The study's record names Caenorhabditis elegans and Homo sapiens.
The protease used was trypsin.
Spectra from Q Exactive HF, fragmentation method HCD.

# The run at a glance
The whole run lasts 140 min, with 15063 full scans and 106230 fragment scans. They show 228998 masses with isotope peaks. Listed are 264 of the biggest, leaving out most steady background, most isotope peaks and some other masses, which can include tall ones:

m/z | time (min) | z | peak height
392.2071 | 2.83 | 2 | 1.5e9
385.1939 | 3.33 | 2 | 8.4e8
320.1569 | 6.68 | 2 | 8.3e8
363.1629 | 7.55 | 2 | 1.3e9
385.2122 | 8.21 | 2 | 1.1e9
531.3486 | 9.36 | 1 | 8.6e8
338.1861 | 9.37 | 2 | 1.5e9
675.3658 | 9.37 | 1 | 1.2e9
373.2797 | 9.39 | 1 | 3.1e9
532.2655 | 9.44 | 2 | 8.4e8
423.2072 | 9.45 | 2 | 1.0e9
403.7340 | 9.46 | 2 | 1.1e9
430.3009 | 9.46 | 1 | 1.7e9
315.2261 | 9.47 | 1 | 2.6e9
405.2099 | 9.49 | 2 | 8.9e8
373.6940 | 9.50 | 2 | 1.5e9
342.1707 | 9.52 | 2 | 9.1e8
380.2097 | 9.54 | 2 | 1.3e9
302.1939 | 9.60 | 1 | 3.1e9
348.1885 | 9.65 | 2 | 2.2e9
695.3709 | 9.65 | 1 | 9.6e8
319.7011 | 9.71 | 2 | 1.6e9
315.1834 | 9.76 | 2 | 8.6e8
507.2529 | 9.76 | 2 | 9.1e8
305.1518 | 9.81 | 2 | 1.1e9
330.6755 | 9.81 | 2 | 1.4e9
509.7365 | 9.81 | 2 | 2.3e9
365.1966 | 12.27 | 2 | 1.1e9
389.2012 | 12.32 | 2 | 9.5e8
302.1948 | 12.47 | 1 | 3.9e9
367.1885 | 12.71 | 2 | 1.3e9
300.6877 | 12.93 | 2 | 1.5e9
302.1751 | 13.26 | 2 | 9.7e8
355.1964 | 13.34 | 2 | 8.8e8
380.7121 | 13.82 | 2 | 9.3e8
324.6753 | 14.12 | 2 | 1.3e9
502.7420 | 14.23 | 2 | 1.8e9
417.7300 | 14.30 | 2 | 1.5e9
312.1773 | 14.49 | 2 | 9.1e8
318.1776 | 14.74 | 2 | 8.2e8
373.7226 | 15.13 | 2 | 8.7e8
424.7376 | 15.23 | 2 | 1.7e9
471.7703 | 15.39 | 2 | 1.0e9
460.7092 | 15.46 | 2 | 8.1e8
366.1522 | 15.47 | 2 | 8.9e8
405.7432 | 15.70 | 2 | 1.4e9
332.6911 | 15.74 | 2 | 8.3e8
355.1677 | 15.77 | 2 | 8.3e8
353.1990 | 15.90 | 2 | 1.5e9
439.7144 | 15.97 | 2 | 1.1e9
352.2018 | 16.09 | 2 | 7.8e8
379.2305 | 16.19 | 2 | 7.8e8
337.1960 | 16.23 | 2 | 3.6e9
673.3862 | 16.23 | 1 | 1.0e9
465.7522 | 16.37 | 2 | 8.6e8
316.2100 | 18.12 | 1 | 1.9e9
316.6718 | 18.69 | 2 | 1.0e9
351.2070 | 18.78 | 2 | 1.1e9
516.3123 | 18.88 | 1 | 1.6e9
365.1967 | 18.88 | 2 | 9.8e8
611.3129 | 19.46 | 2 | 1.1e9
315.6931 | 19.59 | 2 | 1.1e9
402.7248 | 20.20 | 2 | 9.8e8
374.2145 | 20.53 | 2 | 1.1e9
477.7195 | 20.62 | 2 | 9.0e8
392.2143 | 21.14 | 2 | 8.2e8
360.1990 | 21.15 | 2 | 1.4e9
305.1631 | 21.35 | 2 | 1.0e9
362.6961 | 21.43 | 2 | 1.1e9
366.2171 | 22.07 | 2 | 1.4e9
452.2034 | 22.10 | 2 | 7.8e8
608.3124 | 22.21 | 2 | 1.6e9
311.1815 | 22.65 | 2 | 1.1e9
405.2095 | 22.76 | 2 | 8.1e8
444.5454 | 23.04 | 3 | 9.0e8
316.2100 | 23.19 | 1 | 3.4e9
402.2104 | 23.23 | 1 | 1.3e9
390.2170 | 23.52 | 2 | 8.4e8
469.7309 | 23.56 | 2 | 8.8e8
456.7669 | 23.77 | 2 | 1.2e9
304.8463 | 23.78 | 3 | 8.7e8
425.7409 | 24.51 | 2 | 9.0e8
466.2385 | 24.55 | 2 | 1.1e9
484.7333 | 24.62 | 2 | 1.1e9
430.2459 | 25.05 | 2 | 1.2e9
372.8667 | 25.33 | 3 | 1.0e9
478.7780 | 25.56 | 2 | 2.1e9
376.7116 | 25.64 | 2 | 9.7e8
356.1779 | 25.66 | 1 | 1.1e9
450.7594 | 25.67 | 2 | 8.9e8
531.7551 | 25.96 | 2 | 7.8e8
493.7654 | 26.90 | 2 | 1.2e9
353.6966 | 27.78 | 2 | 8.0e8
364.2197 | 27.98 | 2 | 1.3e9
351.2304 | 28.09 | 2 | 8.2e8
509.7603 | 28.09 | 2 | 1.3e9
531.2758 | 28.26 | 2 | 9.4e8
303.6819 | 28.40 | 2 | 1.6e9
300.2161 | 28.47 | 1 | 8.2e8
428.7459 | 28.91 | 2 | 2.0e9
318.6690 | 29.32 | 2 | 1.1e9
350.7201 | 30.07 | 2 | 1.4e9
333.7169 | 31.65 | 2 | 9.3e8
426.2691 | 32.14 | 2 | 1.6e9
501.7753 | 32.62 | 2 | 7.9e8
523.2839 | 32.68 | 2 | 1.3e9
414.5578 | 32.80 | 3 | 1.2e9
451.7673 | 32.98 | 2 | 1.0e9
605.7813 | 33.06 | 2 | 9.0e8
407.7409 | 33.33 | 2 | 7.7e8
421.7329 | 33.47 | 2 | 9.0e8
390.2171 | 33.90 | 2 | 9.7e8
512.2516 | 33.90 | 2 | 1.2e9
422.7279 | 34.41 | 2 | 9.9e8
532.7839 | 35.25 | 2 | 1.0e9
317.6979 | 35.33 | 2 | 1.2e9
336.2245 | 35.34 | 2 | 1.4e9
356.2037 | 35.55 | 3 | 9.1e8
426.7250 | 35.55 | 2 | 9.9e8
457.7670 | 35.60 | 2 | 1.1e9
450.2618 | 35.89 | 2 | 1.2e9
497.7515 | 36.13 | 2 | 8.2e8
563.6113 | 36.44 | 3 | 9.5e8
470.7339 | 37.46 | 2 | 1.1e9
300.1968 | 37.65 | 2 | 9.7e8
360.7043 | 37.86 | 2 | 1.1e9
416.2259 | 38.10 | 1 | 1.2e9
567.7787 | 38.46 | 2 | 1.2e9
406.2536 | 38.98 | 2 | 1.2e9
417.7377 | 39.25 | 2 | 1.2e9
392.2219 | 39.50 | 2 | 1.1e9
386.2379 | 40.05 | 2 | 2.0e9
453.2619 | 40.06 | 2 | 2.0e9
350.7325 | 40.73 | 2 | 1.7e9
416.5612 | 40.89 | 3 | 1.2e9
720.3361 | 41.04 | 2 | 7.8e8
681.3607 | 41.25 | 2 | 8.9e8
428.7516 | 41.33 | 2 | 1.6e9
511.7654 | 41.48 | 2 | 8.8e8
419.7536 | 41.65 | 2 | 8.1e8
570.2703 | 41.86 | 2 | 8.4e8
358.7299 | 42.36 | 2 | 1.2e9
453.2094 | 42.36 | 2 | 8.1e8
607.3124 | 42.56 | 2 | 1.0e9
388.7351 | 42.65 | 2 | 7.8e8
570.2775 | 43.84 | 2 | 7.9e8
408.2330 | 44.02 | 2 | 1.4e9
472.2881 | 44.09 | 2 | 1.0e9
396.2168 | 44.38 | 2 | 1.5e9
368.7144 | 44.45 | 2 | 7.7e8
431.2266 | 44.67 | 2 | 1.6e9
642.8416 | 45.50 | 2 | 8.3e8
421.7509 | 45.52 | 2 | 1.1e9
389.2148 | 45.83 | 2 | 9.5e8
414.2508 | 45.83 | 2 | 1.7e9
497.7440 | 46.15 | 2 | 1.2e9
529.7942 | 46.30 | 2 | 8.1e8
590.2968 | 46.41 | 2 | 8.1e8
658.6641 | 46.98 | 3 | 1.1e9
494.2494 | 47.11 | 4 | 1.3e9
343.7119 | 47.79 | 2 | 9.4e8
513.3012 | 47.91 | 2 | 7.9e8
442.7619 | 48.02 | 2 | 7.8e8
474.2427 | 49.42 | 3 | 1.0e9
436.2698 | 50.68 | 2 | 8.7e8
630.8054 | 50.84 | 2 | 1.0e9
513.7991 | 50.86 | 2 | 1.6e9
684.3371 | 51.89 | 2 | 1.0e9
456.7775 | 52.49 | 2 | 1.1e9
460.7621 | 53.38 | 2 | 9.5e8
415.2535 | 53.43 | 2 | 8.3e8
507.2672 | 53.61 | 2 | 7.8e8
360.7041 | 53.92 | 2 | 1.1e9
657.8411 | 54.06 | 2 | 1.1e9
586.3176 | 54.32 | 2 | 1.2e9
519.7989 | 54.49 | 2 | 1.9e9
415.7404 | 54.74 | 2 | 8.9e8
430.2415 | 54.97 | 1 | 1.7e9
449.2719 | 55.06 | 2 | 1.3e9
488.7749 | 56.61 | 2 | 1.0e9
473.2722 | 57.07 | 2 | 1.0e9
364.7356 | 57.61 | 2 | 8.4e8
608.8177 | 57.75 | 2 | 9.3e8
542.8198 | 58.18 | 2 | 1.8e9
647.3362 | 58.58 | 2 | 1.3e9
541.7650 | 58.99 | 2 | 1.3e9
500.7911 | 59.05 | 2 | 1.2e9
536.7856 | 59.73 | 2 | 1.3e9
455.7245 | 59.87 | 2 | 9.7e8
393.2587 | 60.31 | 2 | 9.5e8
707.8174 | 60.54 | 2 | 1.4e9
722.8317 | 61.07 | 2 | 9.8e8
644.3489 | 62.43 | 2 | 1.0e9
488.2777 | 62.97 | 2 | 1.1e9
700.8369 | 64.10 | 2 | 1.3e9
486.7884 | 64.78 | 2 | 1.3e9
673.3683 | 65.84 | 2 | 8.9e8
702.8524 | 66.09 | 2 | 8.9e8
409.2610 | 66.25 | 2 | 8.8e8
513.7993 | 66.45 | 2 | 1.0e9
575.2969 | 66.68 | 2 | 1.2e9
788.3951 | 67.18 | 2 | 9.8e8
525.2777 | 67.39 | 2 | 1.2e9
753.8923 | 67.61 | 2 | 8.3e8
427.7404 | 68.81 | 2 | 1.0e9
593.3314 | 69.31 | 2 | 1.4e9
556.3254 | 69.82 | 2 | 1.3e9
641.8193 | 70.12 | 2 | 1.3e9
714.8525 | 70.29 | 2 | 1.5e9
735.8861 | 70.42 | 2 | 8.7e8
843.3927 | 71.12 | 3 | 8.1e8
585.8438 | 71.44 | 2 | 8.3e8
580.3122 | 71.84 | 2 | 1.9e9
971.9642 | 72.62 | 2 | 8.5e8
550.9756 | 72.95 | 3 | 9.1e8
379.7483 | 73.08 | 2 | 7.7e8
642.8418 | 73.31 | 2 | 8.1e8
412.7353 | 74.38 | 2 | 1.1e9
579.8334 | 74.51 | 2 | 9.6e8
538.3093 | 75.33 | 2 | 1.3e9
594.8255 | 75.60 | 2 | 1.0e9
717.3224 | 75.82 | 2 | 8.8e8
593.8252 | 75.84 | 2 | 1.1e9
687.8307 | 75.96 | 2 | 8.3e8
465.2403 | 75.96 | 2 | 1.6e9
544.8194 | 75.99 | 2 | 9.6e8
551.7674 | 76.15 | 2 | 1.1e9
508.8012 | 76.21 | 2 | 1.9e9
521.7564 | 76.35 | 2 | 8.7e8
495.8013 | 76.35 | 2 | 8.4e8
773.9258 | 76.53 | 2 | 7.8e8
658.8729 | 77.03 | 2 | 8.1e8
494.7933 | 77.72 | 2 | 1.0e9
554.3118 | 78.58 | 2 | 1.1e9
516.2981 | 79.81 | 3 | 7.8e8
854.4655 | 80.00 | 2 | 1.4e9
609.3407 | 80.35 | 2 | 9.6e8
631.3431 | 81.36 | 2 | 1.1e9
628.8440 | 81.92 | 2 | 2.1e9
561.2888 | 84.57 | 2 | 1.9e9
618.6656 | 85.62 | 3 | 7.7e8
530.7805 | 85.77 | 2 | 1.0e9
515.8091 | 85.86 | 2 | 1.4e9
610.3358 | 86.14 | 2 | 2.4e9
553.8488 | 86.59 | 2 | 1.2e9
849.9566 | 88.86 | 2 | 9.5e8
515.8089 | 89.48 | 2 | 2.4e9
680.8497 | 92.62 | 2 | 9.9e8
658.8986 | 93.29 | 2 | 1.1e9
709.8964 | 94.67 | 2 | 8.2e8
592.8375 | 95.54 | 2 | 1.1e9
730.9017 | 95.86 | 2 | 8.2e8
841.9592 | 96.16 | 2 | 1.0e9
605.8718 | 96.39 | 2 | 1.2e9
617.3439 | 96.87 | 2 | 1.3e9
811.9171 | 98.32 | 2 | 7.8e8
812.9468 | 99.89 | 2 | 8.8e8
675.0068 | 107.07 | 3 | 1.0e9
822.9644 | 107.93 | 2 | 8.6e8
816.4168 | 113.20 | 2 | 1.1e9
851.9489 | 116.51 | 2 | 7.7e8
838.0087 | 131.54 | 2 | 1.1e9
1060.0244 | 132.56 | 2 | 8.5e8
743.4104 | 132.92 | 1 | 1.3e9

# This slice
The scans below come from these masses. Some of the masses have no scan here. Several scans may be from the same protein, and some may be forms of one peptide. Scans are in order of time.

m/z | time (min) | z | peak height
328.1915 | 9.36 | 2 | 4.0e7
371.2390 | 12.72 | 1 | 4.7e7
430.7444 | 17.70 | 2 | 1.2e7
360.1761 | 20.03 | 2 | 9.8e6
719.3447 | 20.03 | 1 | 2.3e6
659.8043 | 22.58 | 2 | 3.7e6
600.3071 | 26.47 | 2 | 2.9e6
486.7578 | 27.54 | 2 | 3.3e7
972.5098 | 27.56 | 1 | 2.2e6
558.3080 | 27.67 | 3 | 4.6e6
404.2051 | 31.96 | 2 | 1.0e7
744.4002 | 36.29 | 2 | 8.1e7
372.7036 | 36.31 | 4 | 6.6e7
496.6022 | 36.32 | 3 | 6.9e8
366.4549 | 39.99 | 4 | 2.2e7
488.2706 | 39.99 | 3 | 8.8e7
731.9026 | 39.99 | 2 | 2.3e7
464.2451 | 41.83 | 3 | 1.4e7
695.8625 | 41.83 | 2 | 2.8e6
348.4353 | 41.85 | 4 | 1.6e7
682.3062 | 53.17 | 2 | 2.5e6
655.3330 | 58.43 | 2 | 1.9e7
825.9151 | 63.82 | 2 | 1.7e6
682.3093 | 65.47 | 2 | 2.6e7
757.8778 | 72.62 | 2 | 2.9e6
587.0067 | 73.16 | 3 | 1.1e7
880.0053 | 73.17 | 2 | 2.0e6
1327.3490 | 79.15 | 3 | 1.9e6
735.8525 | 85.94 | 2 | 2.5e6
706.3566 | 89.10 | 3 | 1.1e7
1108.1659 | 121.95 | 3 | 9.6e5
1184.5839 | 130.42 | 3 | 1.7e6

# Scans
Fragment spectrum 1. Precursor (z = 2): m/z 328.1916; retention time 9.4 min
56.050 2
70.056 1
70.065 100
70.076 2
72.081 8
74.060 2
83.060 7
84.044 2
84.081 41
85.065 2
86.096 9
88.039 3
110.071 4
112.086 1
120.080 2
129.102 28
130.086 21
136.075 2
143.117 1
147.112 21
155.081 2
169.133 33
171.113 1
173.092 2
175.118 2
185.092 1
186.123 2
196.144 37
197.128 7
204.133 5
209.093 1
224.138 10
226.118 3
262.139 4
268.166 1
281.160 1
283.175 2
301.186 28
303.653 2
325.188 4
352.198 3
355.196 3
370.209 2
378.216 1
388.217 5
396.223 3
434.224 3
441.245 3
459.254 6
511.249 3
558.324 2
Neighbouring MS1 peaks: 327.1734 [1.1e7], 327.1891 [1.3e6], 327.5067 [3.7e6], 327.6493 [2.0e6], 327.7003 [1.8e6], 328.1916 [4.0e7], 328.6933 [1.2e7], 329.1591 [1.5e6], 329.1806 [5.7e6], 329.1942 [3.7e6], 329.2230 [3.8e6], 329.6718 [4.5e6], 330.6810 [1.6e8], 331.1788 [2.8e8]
Fragment ions:
y1	147.11
y2	204.13
y3	301.19
y4	388.22
y5	459.25
y6	558.32
b2	197.13
b3	268.17
b4	355.20
y1-H2O	129.10
y1-NH3	130.09
y2-H2O	186.12
y3-H2O	283.18
y4-H2O	370.21
y5-H2O	441.25
a2	169.13
internal-VA-CO	143.12
internal-PG	155.08
internal-VA	171.11
internal-SP	185.09
immonium P	70.07
immonium V	72.08
immonium K-NH3	84.08
First choice: PVASPGK
Conf.: confident
Competing matches: none

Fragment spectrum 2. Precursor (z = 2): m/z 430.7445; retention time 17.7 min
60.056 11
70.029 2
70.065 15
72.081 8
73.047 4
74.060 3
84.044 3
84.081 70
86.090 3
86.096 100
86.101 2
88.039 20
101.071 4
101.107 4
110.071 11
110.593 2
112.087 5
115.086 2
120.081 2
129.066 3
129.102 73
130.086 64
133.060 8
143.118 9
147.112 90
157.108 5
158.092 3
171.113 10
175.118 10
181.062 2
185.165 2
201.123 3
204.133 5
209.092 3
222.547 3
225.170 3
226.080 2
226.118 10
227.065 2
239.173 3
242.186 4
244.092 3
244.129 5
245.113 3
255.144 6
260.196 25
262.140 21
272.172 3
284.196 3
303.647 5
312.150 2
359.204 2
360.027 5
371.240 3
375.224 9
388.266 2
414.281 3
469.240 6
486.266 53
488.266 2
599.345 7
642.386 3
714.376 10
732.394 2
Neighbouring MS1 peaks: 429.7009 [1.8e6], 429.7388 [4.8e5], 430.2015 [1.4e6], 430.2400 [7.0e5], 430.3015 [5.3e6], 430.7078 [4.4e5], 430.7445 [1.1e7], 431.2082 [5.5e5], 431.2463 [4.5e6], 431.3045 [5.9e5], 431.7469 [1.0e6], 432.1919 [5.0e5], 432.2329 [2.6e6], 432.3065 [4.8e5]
Fragment ions:
y1	147.11
y2	262.14
y3	375.22
b3	371.24
b4	486.27
b5	599.35
b6	714.38
y1-H2O	129.10
y1-NH3	130.09
y2-H2O	244.13
y2-NH3	245.11
b4-NH3	469.24
immonium T	74.06
immonium K-NH3	84.08
immonium L/I	86.10
immonium D	88.04
immonium K	101.11
immonium R-NH3	112.09
First choice: RLTDLDK
Conf.: possible
Competing matches: none

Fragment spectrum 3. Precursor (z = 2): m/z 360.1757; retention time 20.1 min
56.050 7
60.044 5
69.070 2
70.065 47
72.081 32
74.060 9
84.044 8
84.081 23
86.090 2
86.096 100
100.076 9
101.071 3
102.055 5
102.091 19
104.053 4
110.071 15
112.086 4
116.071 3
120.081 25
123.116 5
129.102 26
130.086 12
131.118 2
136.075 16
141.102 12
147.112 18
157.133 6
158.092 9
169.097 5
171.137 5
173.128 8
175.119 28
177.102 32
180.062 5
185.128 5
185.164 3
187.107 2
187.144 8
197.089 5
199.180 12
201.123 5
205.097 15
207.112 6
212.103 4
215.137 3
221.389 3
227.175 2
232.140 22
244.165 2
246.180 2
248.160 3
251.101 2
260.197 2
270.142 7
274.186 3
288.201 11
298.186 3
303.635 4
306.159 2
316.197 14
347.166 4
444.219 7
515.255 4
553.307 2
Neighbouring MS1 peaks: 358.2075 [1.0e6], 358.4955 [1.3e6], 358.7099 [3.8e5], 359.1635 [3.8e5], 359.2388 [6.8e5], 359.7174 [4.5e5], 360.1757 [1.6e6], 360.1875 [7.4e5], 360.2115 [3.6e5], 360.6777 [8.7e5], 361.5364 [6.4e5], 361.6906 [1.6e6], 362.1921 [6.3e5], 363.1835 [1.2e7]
Fragment ions:
y1	175.12
y2	232.14
y3	347.17
y4	444.22
y5	515.26
b2	205.10
y1-NH3	158.09
a2	177.10
immonium P	70.07
immonium R-NH3	112.09
immonium F	120.08
First choice: GFAPDGR
Conf.: confident
Competing matches: none

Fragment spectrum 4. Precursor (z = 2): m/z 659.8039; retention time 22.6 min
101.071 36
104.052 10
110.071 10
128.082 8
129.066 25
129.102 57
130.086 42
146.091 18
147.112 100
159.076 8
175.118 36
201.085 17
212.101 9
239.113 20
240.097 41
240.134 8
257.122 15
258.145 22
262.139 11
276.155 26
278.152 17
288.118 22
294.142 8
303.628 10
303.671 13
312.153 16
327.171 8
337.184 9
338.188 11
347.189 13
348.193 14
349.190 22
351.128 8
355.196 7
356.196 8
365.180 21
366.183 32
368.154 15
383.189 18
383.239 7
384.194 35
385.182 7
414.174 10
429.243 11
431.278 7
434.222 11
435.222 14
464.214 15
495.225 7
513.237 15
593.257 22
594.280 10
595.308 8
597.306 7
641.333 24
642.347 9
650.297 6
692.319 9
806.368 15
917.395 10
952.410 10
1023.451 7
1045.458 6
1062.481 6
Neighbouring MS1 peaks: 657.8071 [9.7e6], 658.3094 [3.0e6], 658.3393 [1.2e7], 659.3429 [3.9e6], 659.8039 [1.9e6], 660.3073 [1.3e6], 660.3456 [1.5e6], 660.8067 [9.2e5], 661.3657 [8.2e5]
Fragment ions:
y1	147.11
y2	278.15
y3	349.19
y4	464.21
y5	593.26
y6	692.32
y7	806.37
y9	1062.48
b2	257.12
b3	385.18
b4	513.24
y1-H2O	129.10
y1-NH3	130.09
y8-NH3	917.40
y9-NH3	1045.46
b2-H2O	239.11
b2-NH3	240.10
b3-NH3	368.15
b4-H2O	495.23
b8-H2O	952.41
b9-H2O	1023.45
a1	101.07
immonium M	104.05
First choice: QQQQNVEDAMK
Conf.: confident
Competing matches: none

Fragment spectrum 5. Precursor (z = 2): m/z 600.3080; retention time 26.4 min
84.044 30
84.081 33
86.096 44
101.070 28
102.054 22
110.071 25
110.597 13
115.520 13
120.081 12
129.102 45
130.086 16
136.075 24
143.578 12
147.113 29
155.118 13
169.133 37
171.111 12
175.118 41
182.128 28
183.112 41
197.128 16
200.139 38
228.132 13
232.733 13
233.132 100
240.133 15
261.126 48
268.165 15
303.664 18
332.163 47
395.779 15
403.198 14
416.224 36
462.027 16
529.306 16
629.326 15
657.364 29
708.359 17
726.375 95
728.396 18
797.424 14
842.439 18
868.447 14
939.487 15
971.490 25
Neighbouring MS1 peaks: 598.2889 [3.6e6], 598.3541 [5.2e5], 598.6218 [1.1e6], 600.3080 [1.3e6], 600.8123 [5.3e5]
Fragment ions:
y1	147.11
y5	629.33
y6	726.38
y7	797.42
y8	868.45
y9	939.49
b2	261.13
b3	332.16
b4	403.20
y1-H2O	129.10
y1-NH3	130.09
y6-H2O	708.36
b2-CH4SO	197.13
b3-CH4SO	268.17
a2	233.13
internal-AAP	240.13
immonium E-H2O	84.04
immonium K-NH3	84.08
immonium L/I	86.10
immonium Q	101.07
immonium E	102.05
First choice: M[+15.9949]LAAAPPQEQK
Conf.: confident
Competing matches: none

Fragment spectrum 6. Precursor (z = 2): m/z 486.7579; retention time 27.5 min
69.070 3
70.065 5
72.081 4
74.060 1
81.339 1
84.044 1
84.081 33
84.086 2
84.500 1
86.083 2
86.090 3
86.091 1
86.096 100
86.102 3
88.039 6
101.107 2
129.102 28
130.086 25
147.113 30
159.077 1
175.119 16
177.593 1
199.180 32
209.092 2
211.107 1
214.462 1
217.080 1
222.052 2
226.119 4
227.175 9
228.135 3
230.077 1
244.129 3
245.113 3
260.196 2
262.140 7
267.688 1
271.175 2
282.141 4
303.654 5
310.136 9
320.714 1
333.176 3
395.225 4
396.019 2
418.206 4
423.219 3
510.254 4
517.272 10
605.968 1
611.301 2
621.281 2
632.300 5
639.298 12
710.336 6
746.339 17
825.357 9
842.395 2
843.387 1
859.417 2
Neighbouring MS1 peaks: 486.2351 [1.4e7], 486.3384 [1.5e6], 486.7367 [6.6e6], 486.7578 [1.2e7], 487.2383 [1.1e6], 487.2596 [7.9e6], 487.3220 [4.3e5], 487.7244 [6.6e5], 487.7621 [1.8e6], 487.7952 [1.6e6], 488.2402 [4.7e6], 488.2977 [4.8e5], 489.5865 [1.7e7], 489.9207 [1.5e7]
Fragment ions:
y1	175.12
y3	418.21
y4	517.27
y5	632.30
y6	746.34
y7	859.42
b2	227.18
y7-NH3	842.40
a2	199.18
internal-LN	228.14
internal-ND	230.08
immonium V	72.08
immonium Q-NH3	84.04
immonium L/I	86.10
immonium D	88.04
First choice: ILNDVQDR
Conf.: confident
Competing matches: none

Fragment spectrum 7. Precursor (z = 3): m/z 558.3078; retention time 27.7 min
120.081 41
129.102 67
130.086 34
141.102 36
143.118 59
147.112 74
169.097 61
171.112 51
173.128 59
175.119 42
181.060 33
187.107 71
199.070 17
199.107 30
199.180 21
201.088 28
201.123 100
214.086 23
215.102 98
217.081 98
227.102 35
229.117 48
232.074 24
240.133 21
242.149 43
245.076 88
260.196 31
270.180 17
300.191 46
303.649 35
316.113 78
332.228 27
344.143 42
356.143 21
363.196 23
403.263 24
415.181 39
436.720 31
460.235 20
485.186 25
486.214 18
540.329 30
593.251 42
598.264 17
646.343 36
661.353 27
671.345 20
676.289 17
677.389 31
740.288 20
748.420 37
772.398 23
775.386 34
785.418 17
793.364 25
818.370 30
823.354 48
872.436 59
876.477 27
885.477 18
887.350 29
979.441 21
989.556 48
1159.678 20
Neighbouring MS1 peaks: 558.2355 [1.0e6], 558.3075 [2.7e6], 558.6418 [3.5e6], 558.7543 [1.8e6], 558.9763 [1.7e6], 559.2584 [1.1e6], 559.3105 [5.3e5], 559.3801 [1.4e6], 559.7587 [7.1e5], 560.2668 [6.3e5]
Fragment ions:
y1	147.11
y2	332.23
y3	403.26
y4	540.33
y5	677.39
y6	748.42
y7	876.48
y8	989.56
y10	1159.68
b2	215.10
b3	344.14
b4	415.18
b13(2+)	671.35
y1-H2O	129.10
y1-NH3	130.09
a2	187.11
internal-AVA	242.15
internal-VAV	270.18
internal-DEA	316.11
First choice: VDEAVAVLQAHHAK[+57.0215]K
Conf.: probable
Competing matches: none

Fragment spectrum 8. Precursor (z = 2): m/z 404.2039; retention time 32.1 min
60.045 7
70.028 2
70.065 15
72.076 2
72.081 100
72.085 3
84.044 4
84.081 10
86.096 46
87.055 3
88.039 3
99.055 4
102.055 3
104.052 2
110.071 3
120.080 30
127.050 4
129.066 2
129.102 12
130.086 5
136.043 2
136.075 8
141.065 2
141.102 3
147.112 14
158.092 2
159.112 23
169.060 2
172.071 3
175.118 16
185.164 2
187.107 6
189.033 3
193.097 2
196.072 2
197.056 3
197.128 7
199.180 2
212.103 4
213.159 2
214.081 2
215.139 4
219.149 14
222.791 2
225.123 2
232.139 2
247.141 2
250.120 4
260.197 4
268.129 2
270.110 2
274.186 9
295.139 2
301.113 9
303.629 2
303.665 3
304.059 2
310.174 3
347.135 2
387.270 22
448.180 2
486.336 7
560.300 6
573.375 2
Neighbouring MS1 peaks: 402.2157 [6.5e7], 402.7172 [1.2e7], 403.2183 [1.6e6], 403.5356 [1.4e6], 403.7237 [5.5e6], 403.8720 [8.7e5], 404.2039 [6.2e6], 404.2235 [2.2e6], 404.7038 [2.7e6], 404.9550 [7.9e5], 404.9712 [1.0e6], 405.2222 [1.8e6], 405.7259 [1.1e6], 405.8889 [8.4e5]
Fragment ions:
y1	147.11
y2	260.20
b2	187.11
b3	347.14
y1-H2O	129.10
y1-NH3	130.09
a1	60.05
a2	159.11
immonium V	72.08
immonium K-NH3	84.08
immonium L/I	86.10
immonium N	87.06
First choice: SVC[+57.0215]NSIK
Conf.: likely
Competing matches: none

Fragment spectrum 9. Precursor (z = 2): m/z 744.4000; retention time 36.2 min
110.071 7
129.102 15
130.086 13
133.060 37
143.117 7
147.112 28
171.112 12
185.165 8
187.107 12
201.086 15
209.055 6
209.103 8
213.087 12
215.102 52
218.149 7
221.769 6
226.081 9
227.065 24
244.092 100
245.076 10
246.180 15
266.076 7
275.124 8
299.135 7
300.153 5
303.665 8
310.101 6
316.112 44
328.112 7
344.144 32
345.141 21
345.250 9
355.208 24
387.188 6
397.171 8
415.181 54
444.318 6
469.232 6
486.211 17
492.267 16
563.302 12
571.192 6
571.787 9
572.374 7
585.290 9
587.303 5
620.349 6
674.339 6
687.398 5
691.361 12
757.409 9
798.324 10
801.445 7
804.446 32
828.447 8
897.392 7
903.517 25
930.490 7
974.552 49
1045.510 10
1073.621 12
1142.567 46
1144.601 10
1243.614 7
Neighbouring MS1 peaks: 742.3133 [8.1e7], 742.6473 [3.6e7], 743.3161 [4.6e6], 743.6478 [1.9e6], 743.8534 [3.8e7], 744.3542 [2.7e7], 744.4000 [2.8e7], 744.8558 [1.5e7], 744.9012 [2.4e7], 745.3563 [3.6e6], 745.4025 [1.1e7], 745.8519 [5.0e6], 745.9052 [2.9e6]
Compared with scan 7, this peptide measures about 185.12 Da lighter. Shared peaks include scan 7's b2, b3, b4 and y1. Moved by the same mass: that scan's y3 to 218.15 (y2 here), y4 to 355.21 (y3 here), y5 to 492.27 (y4 here), y6 to 563.30 (y5 here), y7 to 691.36 (y6 here).
Fragment ions:
y1	147.11
y2	218.15
y3	355.21
y4	492.27
y5	563.30
y6	691.36
y7	804.45
y8	903.52
y9	974.55
y10	1073.62
b2	215.10
b3	344.14
b4	415.18
b6	585.29
y1-H2O	129.10
y1-NH3	130.09
y6-NH3	674.34
b4-H2O	397.17
a2	187.11
a4	387.19
internal-AV-CO	143.12
internal-AV	171.11
internal-EA	201.09
internal-AH	209.10
internal-DE-H2O	227.07
internal-DE	245.08
internal-HH	275.12
internal-EAV	300.15
internal-DEA	316.11
immonium H	110.07
First choice: VDEAVAVLQAHHAK
Conf.: confident
Competing matches: none
Probably mixed in: DQTPDENDQVVVK (2+), giving b2 244.09, y2 246.18, b3 345.14, y3 345.25, y4 444.32, y5 572.37, y6 687.40, y7 801.45, y8 930.49, y9 1045.51, y10 1142.57, y11 1243.61

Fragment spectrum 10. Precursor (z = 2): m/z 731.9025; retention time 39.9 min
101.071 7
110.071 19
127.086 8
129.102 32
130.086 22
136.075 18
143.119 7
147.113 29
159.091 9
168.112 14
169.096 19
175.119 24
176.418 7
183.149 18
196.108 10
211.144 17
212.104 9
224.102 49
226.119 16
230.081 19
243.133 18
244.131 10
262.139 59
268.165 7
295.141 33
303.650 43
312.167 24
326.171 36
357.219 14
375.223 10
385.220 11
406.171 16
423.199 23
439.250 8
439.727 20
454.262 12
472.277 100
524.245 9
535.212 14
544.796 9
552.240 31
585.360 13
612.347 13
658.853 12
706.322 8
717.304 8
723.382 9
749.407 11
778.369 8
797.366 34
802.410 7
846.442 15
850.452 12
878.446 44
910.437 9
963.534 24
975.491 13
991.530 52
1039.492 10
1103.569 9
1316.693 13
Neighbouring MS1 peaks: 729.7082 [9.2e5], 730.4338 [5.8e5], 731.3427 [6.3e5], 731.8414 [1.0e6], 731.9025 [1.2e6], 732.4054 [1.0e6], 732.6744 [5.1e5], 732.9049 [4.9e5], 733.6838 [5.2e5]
Fragment ions:
y1	147.11
y2	262.14
y3	375.22
y4	472.28
y5	585.36
b3	385.22
b5	612.35
b6	749.41
b7	878.45
b7(2+)	439.73
b8	991.53
b9(2+)	544.80
b11	1316.69
b11(2+)	658.85
y1-H2O	129.10
y1-NH3	130.09
y2-H2O	244.13
y4-H2O	454.26
a7	850.45
a8	963.53
internal-LP-CO	183.15
internal-LP	211.14
internal-EL	243.13
internal-PLD	326.17
immonium Q	101.07
immonium H	110.07
First choice: IRDVQHELPLDK
Conf.: confident
Competing matches: none

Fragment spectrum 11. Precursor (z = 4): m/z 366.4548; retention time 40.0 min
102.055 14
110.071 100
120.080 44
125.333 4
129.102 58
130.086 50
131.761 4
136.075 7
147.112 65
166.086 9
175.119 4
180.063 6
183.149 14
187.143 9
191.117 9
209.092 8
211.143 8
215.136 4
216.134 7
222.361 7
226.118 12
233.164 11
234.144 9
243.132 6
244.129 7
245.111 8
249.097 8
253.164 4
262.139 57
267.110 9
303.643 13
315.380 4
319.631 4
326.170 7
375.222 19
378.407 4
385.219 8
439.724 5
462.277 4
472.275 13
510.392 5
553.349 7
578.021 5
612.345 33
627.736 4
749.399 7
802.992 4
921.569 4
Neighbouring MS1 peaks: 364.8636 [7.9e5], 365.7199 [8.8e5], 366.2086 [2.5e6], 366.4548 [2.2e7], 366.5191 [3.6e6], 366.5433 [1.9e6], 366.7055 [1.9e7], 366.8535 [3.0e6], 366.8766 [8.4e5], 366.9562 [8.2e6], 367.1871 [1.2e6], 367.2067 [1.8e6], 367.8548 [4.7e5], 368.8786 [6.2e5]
Same neutral mass as scan 10, at another charge and at about the same time. Recurring here: scan 10's b3, b5, b6, b7(2+), y1, y2, y3 and y4.
Fragment ions:
y1	147.11
y2	262.14
y3	375.22
y4	472.28
b3	385.22
b5	612.35
b6	749.40
b7(2+)	439.72
y1-H2O	129.10
y1-NH3	130.09
y2-H2O	244.13
y2-NH3	245.11
b2-NH3	253.16
internal-LP-CO	183.15
internal-LP	211.14
internal-EL-CO	215.14
internal-EL	243.13
internal-HE-H2O	249.10
internal-HE	267.11
internal-PLD	326.17
immonium E	102.06
immonium H	110.07
First choice: IRDVQHELPLDK
Conf.: confident
Competing matches: none

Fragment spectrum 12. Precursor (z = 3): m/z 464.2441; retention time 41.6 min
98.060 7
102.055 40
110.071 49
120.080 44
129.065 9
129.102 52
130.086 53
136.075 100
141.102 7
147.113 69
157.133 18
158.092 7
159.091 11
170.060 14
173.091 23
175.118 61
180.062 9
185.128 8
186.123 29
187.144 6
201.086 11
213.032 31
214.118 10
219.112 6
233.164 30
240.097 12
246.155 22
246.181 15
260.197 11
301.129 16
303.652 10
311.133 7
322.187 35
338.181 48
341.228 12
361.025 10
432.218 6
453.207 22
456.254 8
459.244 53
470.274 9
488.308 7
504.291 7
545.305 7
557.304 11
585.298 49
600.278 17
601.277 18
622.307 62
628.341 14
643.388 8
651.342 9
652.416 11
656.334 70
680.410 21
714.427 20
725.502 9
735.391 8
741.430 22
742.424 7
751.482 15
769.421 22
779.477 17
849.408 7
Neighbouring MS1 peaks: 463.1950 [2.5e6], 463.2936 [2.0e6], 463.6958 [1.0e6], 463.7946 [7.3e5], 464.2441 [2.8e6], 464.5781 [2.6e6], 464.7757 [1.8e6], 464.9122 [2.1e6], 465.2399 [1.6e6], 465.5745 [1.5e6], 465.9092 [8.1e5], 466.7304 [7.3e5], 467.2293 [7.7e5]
Fragment ions:
y1	175.12
y2	322.19
y3	459.24
y4	622.31
y5	735.39
b2	185.13
b3	341.23
b4	456.25
b5	585.30
b6	656.33
b7	769.42
y1-NH3	158.09
y10-H2O(2+)	651.34
a2	157.13
a5	557.30
a6	628.34
internal-EA-CO	173.09
internal-EA	201.09
internal-YH	301.13
immonium E	102.06
immonium H	110.07
immonium F	120.08
immonium Y	136.08
First choice: AIRDEAIYHFR
Conf.: confident
Competing matches: none

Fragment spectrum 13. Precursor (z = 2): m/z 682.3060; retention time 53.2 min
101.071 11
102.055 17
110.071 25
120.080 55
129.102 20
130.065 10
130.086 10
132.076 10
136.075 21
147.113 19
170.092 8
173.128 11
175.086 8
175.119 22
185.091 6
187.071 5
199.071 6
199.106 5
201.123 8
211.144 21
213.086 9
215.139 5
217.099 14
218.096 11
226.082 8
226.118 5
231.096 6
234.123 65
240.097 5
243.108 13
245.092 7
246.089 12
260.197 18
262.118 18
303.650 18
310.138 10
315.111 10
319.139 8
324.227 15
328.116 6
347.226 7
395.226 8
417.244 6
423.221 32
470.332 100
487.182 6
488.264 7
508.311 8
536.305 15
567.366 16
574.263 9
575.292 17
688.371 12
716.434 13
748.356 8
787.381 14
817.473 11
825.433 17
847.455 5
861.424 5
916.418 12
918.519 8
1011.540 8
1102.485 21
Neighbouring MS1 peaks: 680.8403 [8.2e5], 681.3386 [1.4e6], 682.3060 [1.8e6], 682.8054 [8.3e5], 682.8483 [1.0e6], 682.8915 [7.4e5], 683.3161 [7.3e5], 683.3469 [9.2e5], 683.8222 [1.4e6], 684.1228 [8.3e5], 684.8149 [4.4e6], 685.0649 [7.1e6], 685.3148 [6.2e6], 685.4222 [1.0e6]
Fragment ions:
y1	147.11
y2	260.20
y3	347.23
y7	787.38
y8	916.42
y10	1102.49
b2	262.12
b3	319.14
y1-H2O	129.10
y1-NH3	130.09
y5-NH3	574.26
b2-NH3	245.09
a2	234.12
immonium E	102.06
immonium F	120.08
First choice: NFGEEVD[-18.0106]DESLK
Conf.: possible
Competing matches: NFGEEVDD[-18.0106]ESLK, possible
These differ only in where the modification sits.

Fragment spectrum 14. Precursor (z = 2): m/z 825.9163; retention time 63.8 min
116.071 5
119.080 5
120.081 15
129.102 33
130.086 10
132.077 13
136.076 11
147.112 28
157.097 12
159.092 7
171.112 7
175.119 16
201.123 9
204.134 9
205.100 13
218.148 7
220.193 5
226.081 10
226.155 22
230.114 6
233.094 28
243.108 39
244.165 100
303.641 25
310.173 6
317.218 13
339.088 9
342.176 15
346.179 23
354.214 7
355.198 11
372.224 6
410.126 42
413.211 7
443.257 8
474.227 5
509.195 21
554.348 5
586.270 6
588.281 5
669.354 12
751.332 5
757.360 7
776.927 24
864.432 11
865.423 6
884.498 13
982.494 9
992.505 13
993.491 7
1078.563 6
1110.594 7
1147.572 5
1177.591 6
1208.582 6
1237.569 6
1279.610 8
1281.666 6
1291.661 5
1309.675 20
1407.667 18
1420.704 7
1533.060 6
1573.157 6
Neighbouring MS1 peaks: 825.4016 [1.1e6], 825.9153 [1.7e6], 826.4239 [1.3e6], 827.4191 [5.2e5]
Fragment ions:
y1	147.11
y2	244.17
y3	372.22
y4	443.26
y6	669.35
b2	233.09
b3	346.18
b10	1208.58
b11	1279.61
b12	1407.67
y1-H2O	129.10
y1-NH3	130.09
y2-H2O	226.16
y3-H2O	354.21
y3-NH3	355.20
y10-NH3(2+)	588.28
b8-H3PO4	884.50
b10-H3PO4	1110.59
a2	205.10
parent-H3PO4(2+)	776.93
internal-LS	201.12
First choice: TMLLLSRS[+79.9663]PEAQPK
Conf.: likely
Competing matches: TMLLLS[+79.9663]RSPEAQPK, unlikely
These differ only in where the modification sits.

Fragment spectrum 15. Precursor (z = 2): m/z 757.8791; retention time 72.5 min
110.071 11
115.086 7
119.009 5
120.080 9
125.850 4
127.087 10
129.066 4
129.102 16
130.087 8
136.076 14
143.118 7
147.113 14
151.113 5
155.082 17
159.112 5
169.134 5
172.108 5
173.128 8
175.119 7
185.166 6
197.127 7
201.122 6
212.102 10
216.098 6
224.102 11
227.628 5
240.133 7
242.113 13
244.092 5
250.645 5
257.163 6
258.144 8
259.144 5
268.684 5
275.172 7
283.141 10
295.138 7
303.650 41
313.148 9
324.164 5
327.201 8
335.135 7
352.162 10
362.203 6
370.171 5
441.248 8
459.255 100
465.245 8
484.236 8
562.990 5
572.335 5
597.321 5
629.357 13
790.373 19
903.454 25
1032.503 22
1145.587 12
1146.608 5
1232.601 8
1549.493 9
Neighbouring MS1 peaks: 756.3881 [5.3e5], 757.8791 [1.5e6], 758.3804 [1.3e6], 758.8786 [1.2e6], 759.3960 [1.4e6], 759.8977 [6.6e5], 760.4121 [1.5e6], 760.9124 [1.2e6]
Fragment ions: none made
First choice: none found

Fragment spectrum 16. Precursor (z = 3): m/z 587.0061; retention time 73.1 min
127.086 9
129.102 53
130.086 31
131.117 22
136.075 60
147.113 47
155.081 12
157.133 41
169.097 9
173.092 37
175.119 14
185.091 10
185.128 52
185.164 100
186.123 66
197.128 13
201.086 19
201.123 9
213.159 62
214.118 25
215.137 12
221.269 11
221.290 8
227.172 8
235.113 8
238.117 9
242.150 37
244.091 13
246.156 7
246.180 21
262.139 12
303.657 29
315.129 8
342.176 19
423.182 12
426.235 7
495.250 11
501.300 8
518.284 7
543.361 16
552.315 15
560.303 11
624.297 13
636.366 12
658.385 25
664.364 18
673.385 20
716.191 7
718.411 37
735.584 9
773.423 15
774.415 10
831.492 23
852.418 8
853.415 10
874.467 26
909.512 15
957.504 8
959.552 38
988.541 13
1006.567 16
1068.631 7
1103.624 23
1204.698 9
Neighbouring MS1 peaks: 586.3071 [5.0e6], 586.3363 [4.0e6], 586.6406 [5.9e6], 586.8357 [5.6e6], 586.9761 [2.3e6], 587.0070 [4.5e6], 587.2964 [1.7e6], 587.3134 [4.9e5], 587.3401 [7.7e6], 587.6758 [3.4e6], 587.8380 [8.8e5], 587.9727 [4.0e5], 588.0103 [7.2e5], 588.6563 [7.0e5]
Fragment ions:
y1	147.11
y2	262.14
y5	560.30
y6	673.39
y8	909.51
y9	1006.57
y10	1103.62
y10(2+)	552.32
b2	213.16
y1-H2O	129.10
y1-NH3	130.09
b10-H2O	1068.63
a2	185.16
First choice: VLLQTTPPHVIGQLDK
Conf.: confident
Competing matches: none

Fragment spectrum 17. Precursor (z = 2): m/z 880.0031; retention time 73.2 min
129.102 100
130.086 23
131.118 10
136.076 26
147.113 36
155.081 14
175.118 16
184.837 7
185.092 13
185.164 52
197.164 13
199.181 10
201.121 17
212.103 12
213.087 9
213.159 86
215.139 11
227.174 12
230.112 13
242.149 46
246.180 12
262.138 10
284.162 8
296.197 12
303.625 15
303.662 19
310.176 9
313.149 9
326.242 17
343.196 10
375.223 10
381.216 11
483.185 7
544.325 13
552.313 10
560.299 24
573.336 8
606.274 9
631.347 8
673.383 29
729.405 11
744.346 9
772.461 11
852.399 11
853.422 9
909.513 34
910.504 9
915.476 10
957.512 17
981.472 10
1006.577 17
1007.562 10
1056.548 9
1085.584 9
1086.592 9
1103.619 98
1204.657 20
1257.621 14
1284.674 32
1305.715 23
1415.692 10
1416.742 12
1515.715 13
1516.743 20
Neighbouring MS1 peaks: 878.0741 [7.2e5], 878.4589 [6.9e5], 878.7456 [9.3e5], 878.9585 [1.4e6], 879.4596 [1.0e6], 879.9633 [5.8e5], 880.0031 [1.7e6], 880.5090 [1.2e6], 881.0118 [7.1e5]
The same neutral mass as scan 16, at another charge and at about the same time. Shared peaks include that scan's y1, y2, y5, y6, y8, y9, y10 and y10(2+).
Fragment ions:
y1	147.11
y2	262.14
y3	375.22
y5	560.30
y6	673.38
y7	772.46
y8	909.51
y9	1006.58
y10	1103.62
y10(2+)	552.31
y11	1204.66
y12	1305.72
b2	213.16
b3	326.24
y1-H2O	129.10
y1-NH3	130.09
y10-NH3	1086.59
y13-NH3	1416.74
a2	185.16
internal-LL-CO	199.18
internal-QT-H2O	212.10
internal-LL	227.17
internal-QT	230.11
internal-LQ	242.15
internal-LQT	343.20
internal-PPHVI	544.33
First choice: VLLQTTPPHVIGQLDK
Conf.: confident
Competing matches: none

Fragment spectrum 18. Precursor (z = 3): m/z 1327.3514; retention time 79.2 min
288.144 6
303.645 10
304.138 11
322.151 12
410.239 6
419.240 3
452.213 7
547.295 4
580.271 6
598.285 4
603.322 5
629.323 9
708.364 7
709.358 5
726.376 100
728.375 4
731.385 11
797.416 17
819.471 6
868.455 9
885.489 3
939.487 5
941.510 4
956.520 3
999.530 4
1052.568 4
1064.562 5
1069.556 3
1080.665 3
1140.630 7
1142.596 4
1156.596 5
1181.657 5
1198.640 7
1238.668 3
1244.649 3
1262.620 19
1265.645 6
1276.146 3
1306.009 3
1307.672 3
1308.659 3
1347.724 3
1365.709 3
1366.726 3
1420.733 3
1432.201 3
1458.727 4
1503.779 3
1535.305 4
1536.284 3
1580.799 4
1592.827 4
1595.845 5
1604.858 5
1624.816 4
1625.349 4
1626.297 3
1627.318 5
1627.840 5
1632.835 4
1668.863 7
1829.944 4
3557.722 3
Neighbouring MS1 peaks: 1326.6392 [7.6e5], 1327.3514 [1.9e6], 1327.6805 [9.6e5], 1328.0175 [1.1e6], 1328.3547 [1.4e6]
Against scan 5, the neutral mass is about 2780.43 Da heavier. Shared peaks include scan 5's y5, y6, y7, y8 and y9.
Fragment ions:
y5	629.32
y6	726.38
y7	797.42
y8	868.46
y9	939.49
y10	1052.57
y14	1458.73
y16	1668.86
y25(2+)	1307.67
y27(2+)	1420.73
y31(2+)	1625.35
y35(2+)	1829.94
b3	322.15
b6	603.32
b7	731.39
b9	941.51
b11	1140.63
b13	1366.73
b19(2+)	999.53
b22(2+)	1156.60
b26(2+)	1347.72
b32(2+)	1627.84
y6-H2O	708.36
y6-NH3	709.36
y16-CH4SO	1604.86
b3-H2O	304.14
parent-CH4SO(3+)	1306.01
internal-PAIQ	410.24
internal-HPAI	419.24
internal-PPQE	452.21
internal-PPQEQ	580.27
First choice: SPHPAIQPLQAPQ[+0.9840]PAVHVQGQEPLTASM[+15.9949]LAAAPPQEQK
Conf.: possible
Competing matches: SPHPAIQPLQAPQPAVHVQ[+0.9840]GQEPLTASM[+15.9949]LAAAPPQEQK, unlikely
These differ only in where the modification sits.

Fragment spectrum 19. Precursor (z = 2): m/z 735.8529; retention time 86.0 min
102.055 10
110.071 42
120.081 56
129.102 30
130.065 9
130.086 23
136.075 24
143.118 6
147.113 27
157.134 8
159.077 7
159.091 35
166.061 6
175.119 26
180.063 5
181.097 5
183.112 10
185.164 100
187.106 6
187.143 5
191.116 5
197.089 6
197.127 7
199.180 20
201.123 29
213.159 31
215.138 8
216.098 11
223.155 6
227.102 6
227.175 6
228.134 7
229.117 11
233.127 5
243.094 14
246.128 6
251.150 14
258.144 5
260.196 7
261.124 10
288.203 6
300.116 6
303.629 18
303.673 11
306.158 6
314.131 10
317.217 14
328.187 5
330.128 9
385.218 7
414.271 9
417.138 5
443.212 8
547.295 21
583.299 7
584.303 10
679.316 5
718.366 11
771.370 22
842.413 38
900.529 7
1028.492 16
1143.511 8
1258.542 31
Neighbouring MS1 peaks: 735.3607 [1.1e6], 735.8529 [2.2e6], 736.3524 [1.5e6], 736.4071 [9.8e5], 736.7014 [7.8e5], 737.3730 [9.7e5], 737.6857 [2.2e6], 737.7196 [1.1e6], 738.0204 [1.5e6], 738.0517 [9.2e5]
Fragment ions:
y1	147.11
y2	260.20
y3	317.22
y7	771.37
y8	842.41
y9	1028.49
y10	1143.51
y11	1258.54
y12(2+)	679.32
b2	213.16
b3	328.19
b4	443.21
y1-H2O	129.10
y1-NH3	130.09
a2	185.16
internal-VDD	330.13
internal-DDW	417.14
immonium W	159.09
First choice: IVDDWAND[-18.0106]GWGLK
Conf.: probable
Competing matches: none

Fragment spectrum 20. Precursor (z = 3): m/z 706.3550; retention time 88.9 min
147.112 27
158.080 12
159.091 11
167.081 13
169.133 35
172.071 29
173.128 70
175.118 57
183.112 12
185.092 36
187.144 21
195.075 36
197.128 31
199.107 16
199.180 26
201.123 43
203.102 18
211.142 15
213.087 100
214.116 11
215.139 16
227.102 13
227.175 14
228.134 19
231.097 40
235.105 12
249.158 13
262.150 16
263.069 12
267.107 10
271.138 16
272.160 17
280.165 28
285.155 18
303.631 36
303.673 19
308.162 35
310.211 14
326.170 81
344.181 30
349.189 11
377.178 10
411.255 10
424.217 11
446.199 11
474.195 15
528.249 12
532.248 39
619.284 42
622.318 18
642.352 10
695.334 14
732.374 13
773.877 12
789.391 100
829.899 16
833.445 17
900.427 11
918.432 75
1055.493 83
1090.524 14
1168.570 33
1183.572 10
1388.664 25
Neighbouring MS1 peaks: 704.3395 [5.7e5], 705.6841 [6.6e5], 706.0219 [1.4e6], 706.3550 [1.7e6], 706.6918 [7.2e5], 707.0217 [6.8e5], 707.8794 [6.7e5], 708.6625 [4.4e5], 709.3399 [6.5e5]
Fragment ions: none made
First choice: no peptide assigned

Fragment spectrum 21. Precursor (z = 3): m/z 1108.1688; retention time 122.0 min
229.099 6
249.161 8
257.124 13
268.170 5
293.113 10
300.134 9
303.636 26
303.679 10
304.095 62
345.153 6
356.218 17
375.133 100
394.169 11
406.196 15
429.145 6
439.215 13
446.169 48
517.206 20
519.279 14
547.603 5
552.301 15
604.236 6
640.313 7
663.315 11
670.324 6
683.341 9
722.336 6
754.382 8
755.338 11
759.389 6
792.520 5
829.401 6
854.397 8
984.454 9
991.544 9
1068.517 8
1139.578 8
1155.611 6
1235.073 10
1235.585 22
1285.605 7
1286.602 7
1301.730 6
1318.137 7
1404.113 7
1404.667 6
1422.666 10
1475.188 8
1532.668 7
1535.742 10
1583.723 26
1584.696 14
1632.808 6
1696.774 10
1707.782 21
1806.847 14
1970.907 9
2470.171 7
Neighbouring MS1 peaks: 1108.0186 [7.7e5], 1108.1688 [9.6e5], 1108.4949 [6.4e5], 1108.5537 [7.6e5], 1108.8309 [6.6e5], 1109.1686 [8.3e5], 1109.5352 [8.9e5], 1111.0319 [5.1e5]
Fragment ions:
y3	439.22
y4	552.30
y5	683.34
y6	754.38
y8	984.45
y11	1285.61
y12	1422.67
y13	1535.74
y15	1707.78
y15(2+)	854.40
y16	1806.85
y22(2+)	1235.07
b2	304.10
b3	375.13
b4	446.17
b5	517.21
b6	604.24
b4-NH3	429.15
internal-PM	229.10
internal-NAA	257.12
internal-YE	293.11
internal-PMA	300.13
internal-LYE	406.20
internal-PMASLY	663.32
y22(2+) iso1	1235.59
y11 iso1	1286.60
First choice: [+42.0106]-M[+15.9949]NAAASSYPMASLYVGDLHSDVTEAMLYEK
Conf.: confident
Competing matches: none

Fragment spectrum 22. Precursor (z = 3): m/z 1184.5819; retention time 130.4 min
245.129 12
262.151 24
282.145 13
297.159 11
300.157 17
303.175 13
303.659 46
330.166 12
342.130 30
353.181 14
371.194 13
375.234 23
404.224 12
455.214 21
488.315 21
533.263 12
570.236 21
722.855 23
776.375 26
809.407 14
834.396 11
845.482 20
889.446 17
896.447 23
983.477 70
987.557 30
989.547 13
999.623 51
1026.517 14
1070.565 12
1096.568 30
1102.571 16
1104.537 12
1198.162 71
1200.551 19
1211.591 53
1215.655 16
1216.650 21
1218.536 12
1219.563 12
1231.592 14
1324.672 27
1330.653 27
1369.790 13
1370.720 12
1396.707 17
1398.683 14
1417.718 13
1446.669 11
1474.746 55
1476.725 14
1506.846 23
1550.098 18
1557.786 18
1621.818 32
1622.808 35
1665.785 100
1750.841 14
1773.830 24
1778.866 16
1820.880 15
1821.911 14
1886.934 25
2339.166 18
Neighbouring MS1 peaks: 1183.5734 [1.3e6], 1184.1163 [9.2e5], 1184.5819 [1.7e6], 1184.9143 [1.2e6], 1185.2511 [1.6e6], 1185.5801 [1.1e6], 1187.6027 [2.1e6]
Fragment ions:
y3	404.22
y4	533.26
y6	809.41
y7	896.45
y8	983.48
y9	1096.57
y10	1211.59
y11	1324.67
y14	1665.79
y15	1778.87
b9	1102.57
b10	1231.59
b11	1330.65
b12(2+)	722.86
b13	1557.79
b15	1773.83
b16	1886.93
y13-NH3(2+)	776.38
internal-ISE	330.17
internal-PDE	342.13
internal-IEQ-H2O	353.18
internal-IEQ	371.19
internal-ELPD	455.21
internal-PDEID	570.24
First choice: ILN[+0.9840]DVQDRFEVNISELPDEIDISSYIEQTR
Conf.: likely
Competing matches: ILNDVQ[+0.9840]DRFEVNISELPDEIDISSYIEQTR, unlikely
These differ only in where the modification sits.

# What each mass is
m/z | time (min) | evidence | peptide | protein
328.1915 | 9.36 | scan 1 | PVASPGK | NDUFAF1
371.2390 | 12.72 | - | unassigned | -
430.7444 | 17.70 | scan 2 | RLTDLDK (uncertain) | -
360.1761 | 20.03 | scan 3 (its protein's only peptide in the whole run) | GFAPDGR | GEMIN7 (rests on one peptide)
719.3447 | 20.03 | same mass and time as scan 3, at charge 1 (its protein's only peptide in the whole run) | GFAPDGR | GEMIN7 (rests on one peptide)
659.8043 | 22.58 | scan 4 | QQQQNVEDAMK | BUD13
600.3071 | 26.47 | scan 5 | M[+15.9949]LAAAPPQEQK | PABPC4
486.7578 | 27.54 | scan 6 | ILNDVQDR | DDX39B (or a close relative)
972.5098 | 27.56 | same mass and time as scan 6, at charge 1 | ILNDVQDR | DDX39B (or a close relative)
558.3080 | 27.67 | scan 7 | VDEAVAVLQAHHAK[+57.0215]K | PABPC4
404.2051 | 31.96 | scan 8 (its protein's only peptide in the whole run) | SVC[+57.0215]NSIK (uncertain) | mam-6, if the peptide is right (rests on one peptide)
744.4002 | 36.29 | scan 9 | VDEAVAVLQAHHAK | PABPC4
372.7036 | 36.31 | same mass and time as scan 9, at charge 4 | VDEAVAVLQAHHAK | PABPC4
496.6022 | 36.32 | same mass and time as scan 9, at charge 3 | VDEAVAVLQAHHAK | PABPC4
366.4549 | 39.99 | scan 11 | IRDVQHELPLDK | NDUFAF1
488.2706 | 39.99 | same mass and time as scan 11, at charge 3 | IRDVQHELPLDK | NDUFAF1
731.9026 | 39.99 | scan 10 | IRDVQHELPLDK | NDUFAF1
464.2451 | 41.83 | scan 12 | AIRDEAIYHFR | NDUFAF1
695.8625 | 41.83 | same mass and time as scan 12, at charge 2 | AIRDEAIYHFR | NDUFAF1
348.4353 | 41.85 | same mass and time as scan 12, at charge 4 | AIRDEAIYHFR | NDUFAF1
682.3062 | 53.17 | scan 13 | NFGEEVD[-18.0106]DESLK (site uncertain) | PABPC4
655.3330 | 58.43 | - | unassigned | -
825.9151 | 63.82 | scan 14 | TMLLLSRS[+79.9663]PEAQPK (site uncertain) | ADAR
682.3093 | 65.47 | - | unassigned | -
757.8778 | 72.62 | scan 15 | unassigned | -
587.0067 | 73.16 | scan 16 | VLLQTTPPHVIGQLDK | SLC30A6
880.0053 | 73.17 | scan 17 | VLLQTTPPHVIGQLDK | SLC30A6
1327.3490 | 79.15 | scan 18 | SPHPAIQPLQAPQ[+0.9840]PAVHVQGQEPLTASM[+15.9949]LAAAPPQEQK (uncertain) | PABPC4, if the peptide is right
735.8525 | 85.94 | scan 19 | IVDDWAND[-18.0106]GWGLK | CANX
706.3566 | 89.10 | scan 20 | unassigned | -
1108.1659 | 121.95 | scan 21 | [+42.0106]-M[+15.9949]NAAASSYPMASLYVGDLHSDVTEAMLYEK | PABPC4
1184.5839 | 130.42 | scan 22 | ILN[+0.9840]DVQDRFEVNISELPDEIDISSYIEQTR (site uncertain) | DDX39B

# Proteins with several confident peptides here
- Scans 1, 10, 11 and 12: 3 peptides of Complex I intermediate-associated protein 30, mitochondrial (NDUFAF1, Q9Y375, Homo sapiens). These scans cover residues 42-48, 85-95 and 267-278 of its 327 residues.
- Scans 5, 7, 9, 13 and 21: 5 peptides of Polyadenylate-binding protein 4 (PABPC4, Q13310, Homo sapiens). These scans cover residues 1-30, 197-208, 558-568 and 616-630 of its 644 residues. Scan 18 may belong here too.
- Scans 6 and 22: 2 peptides of Spliceosome RNA helicase DDX39B (DDX39B, Q13838, Homo sapiens). These scans cover residues 399-428 of its 428 residues. 1 of the peptides could also come from a close relative.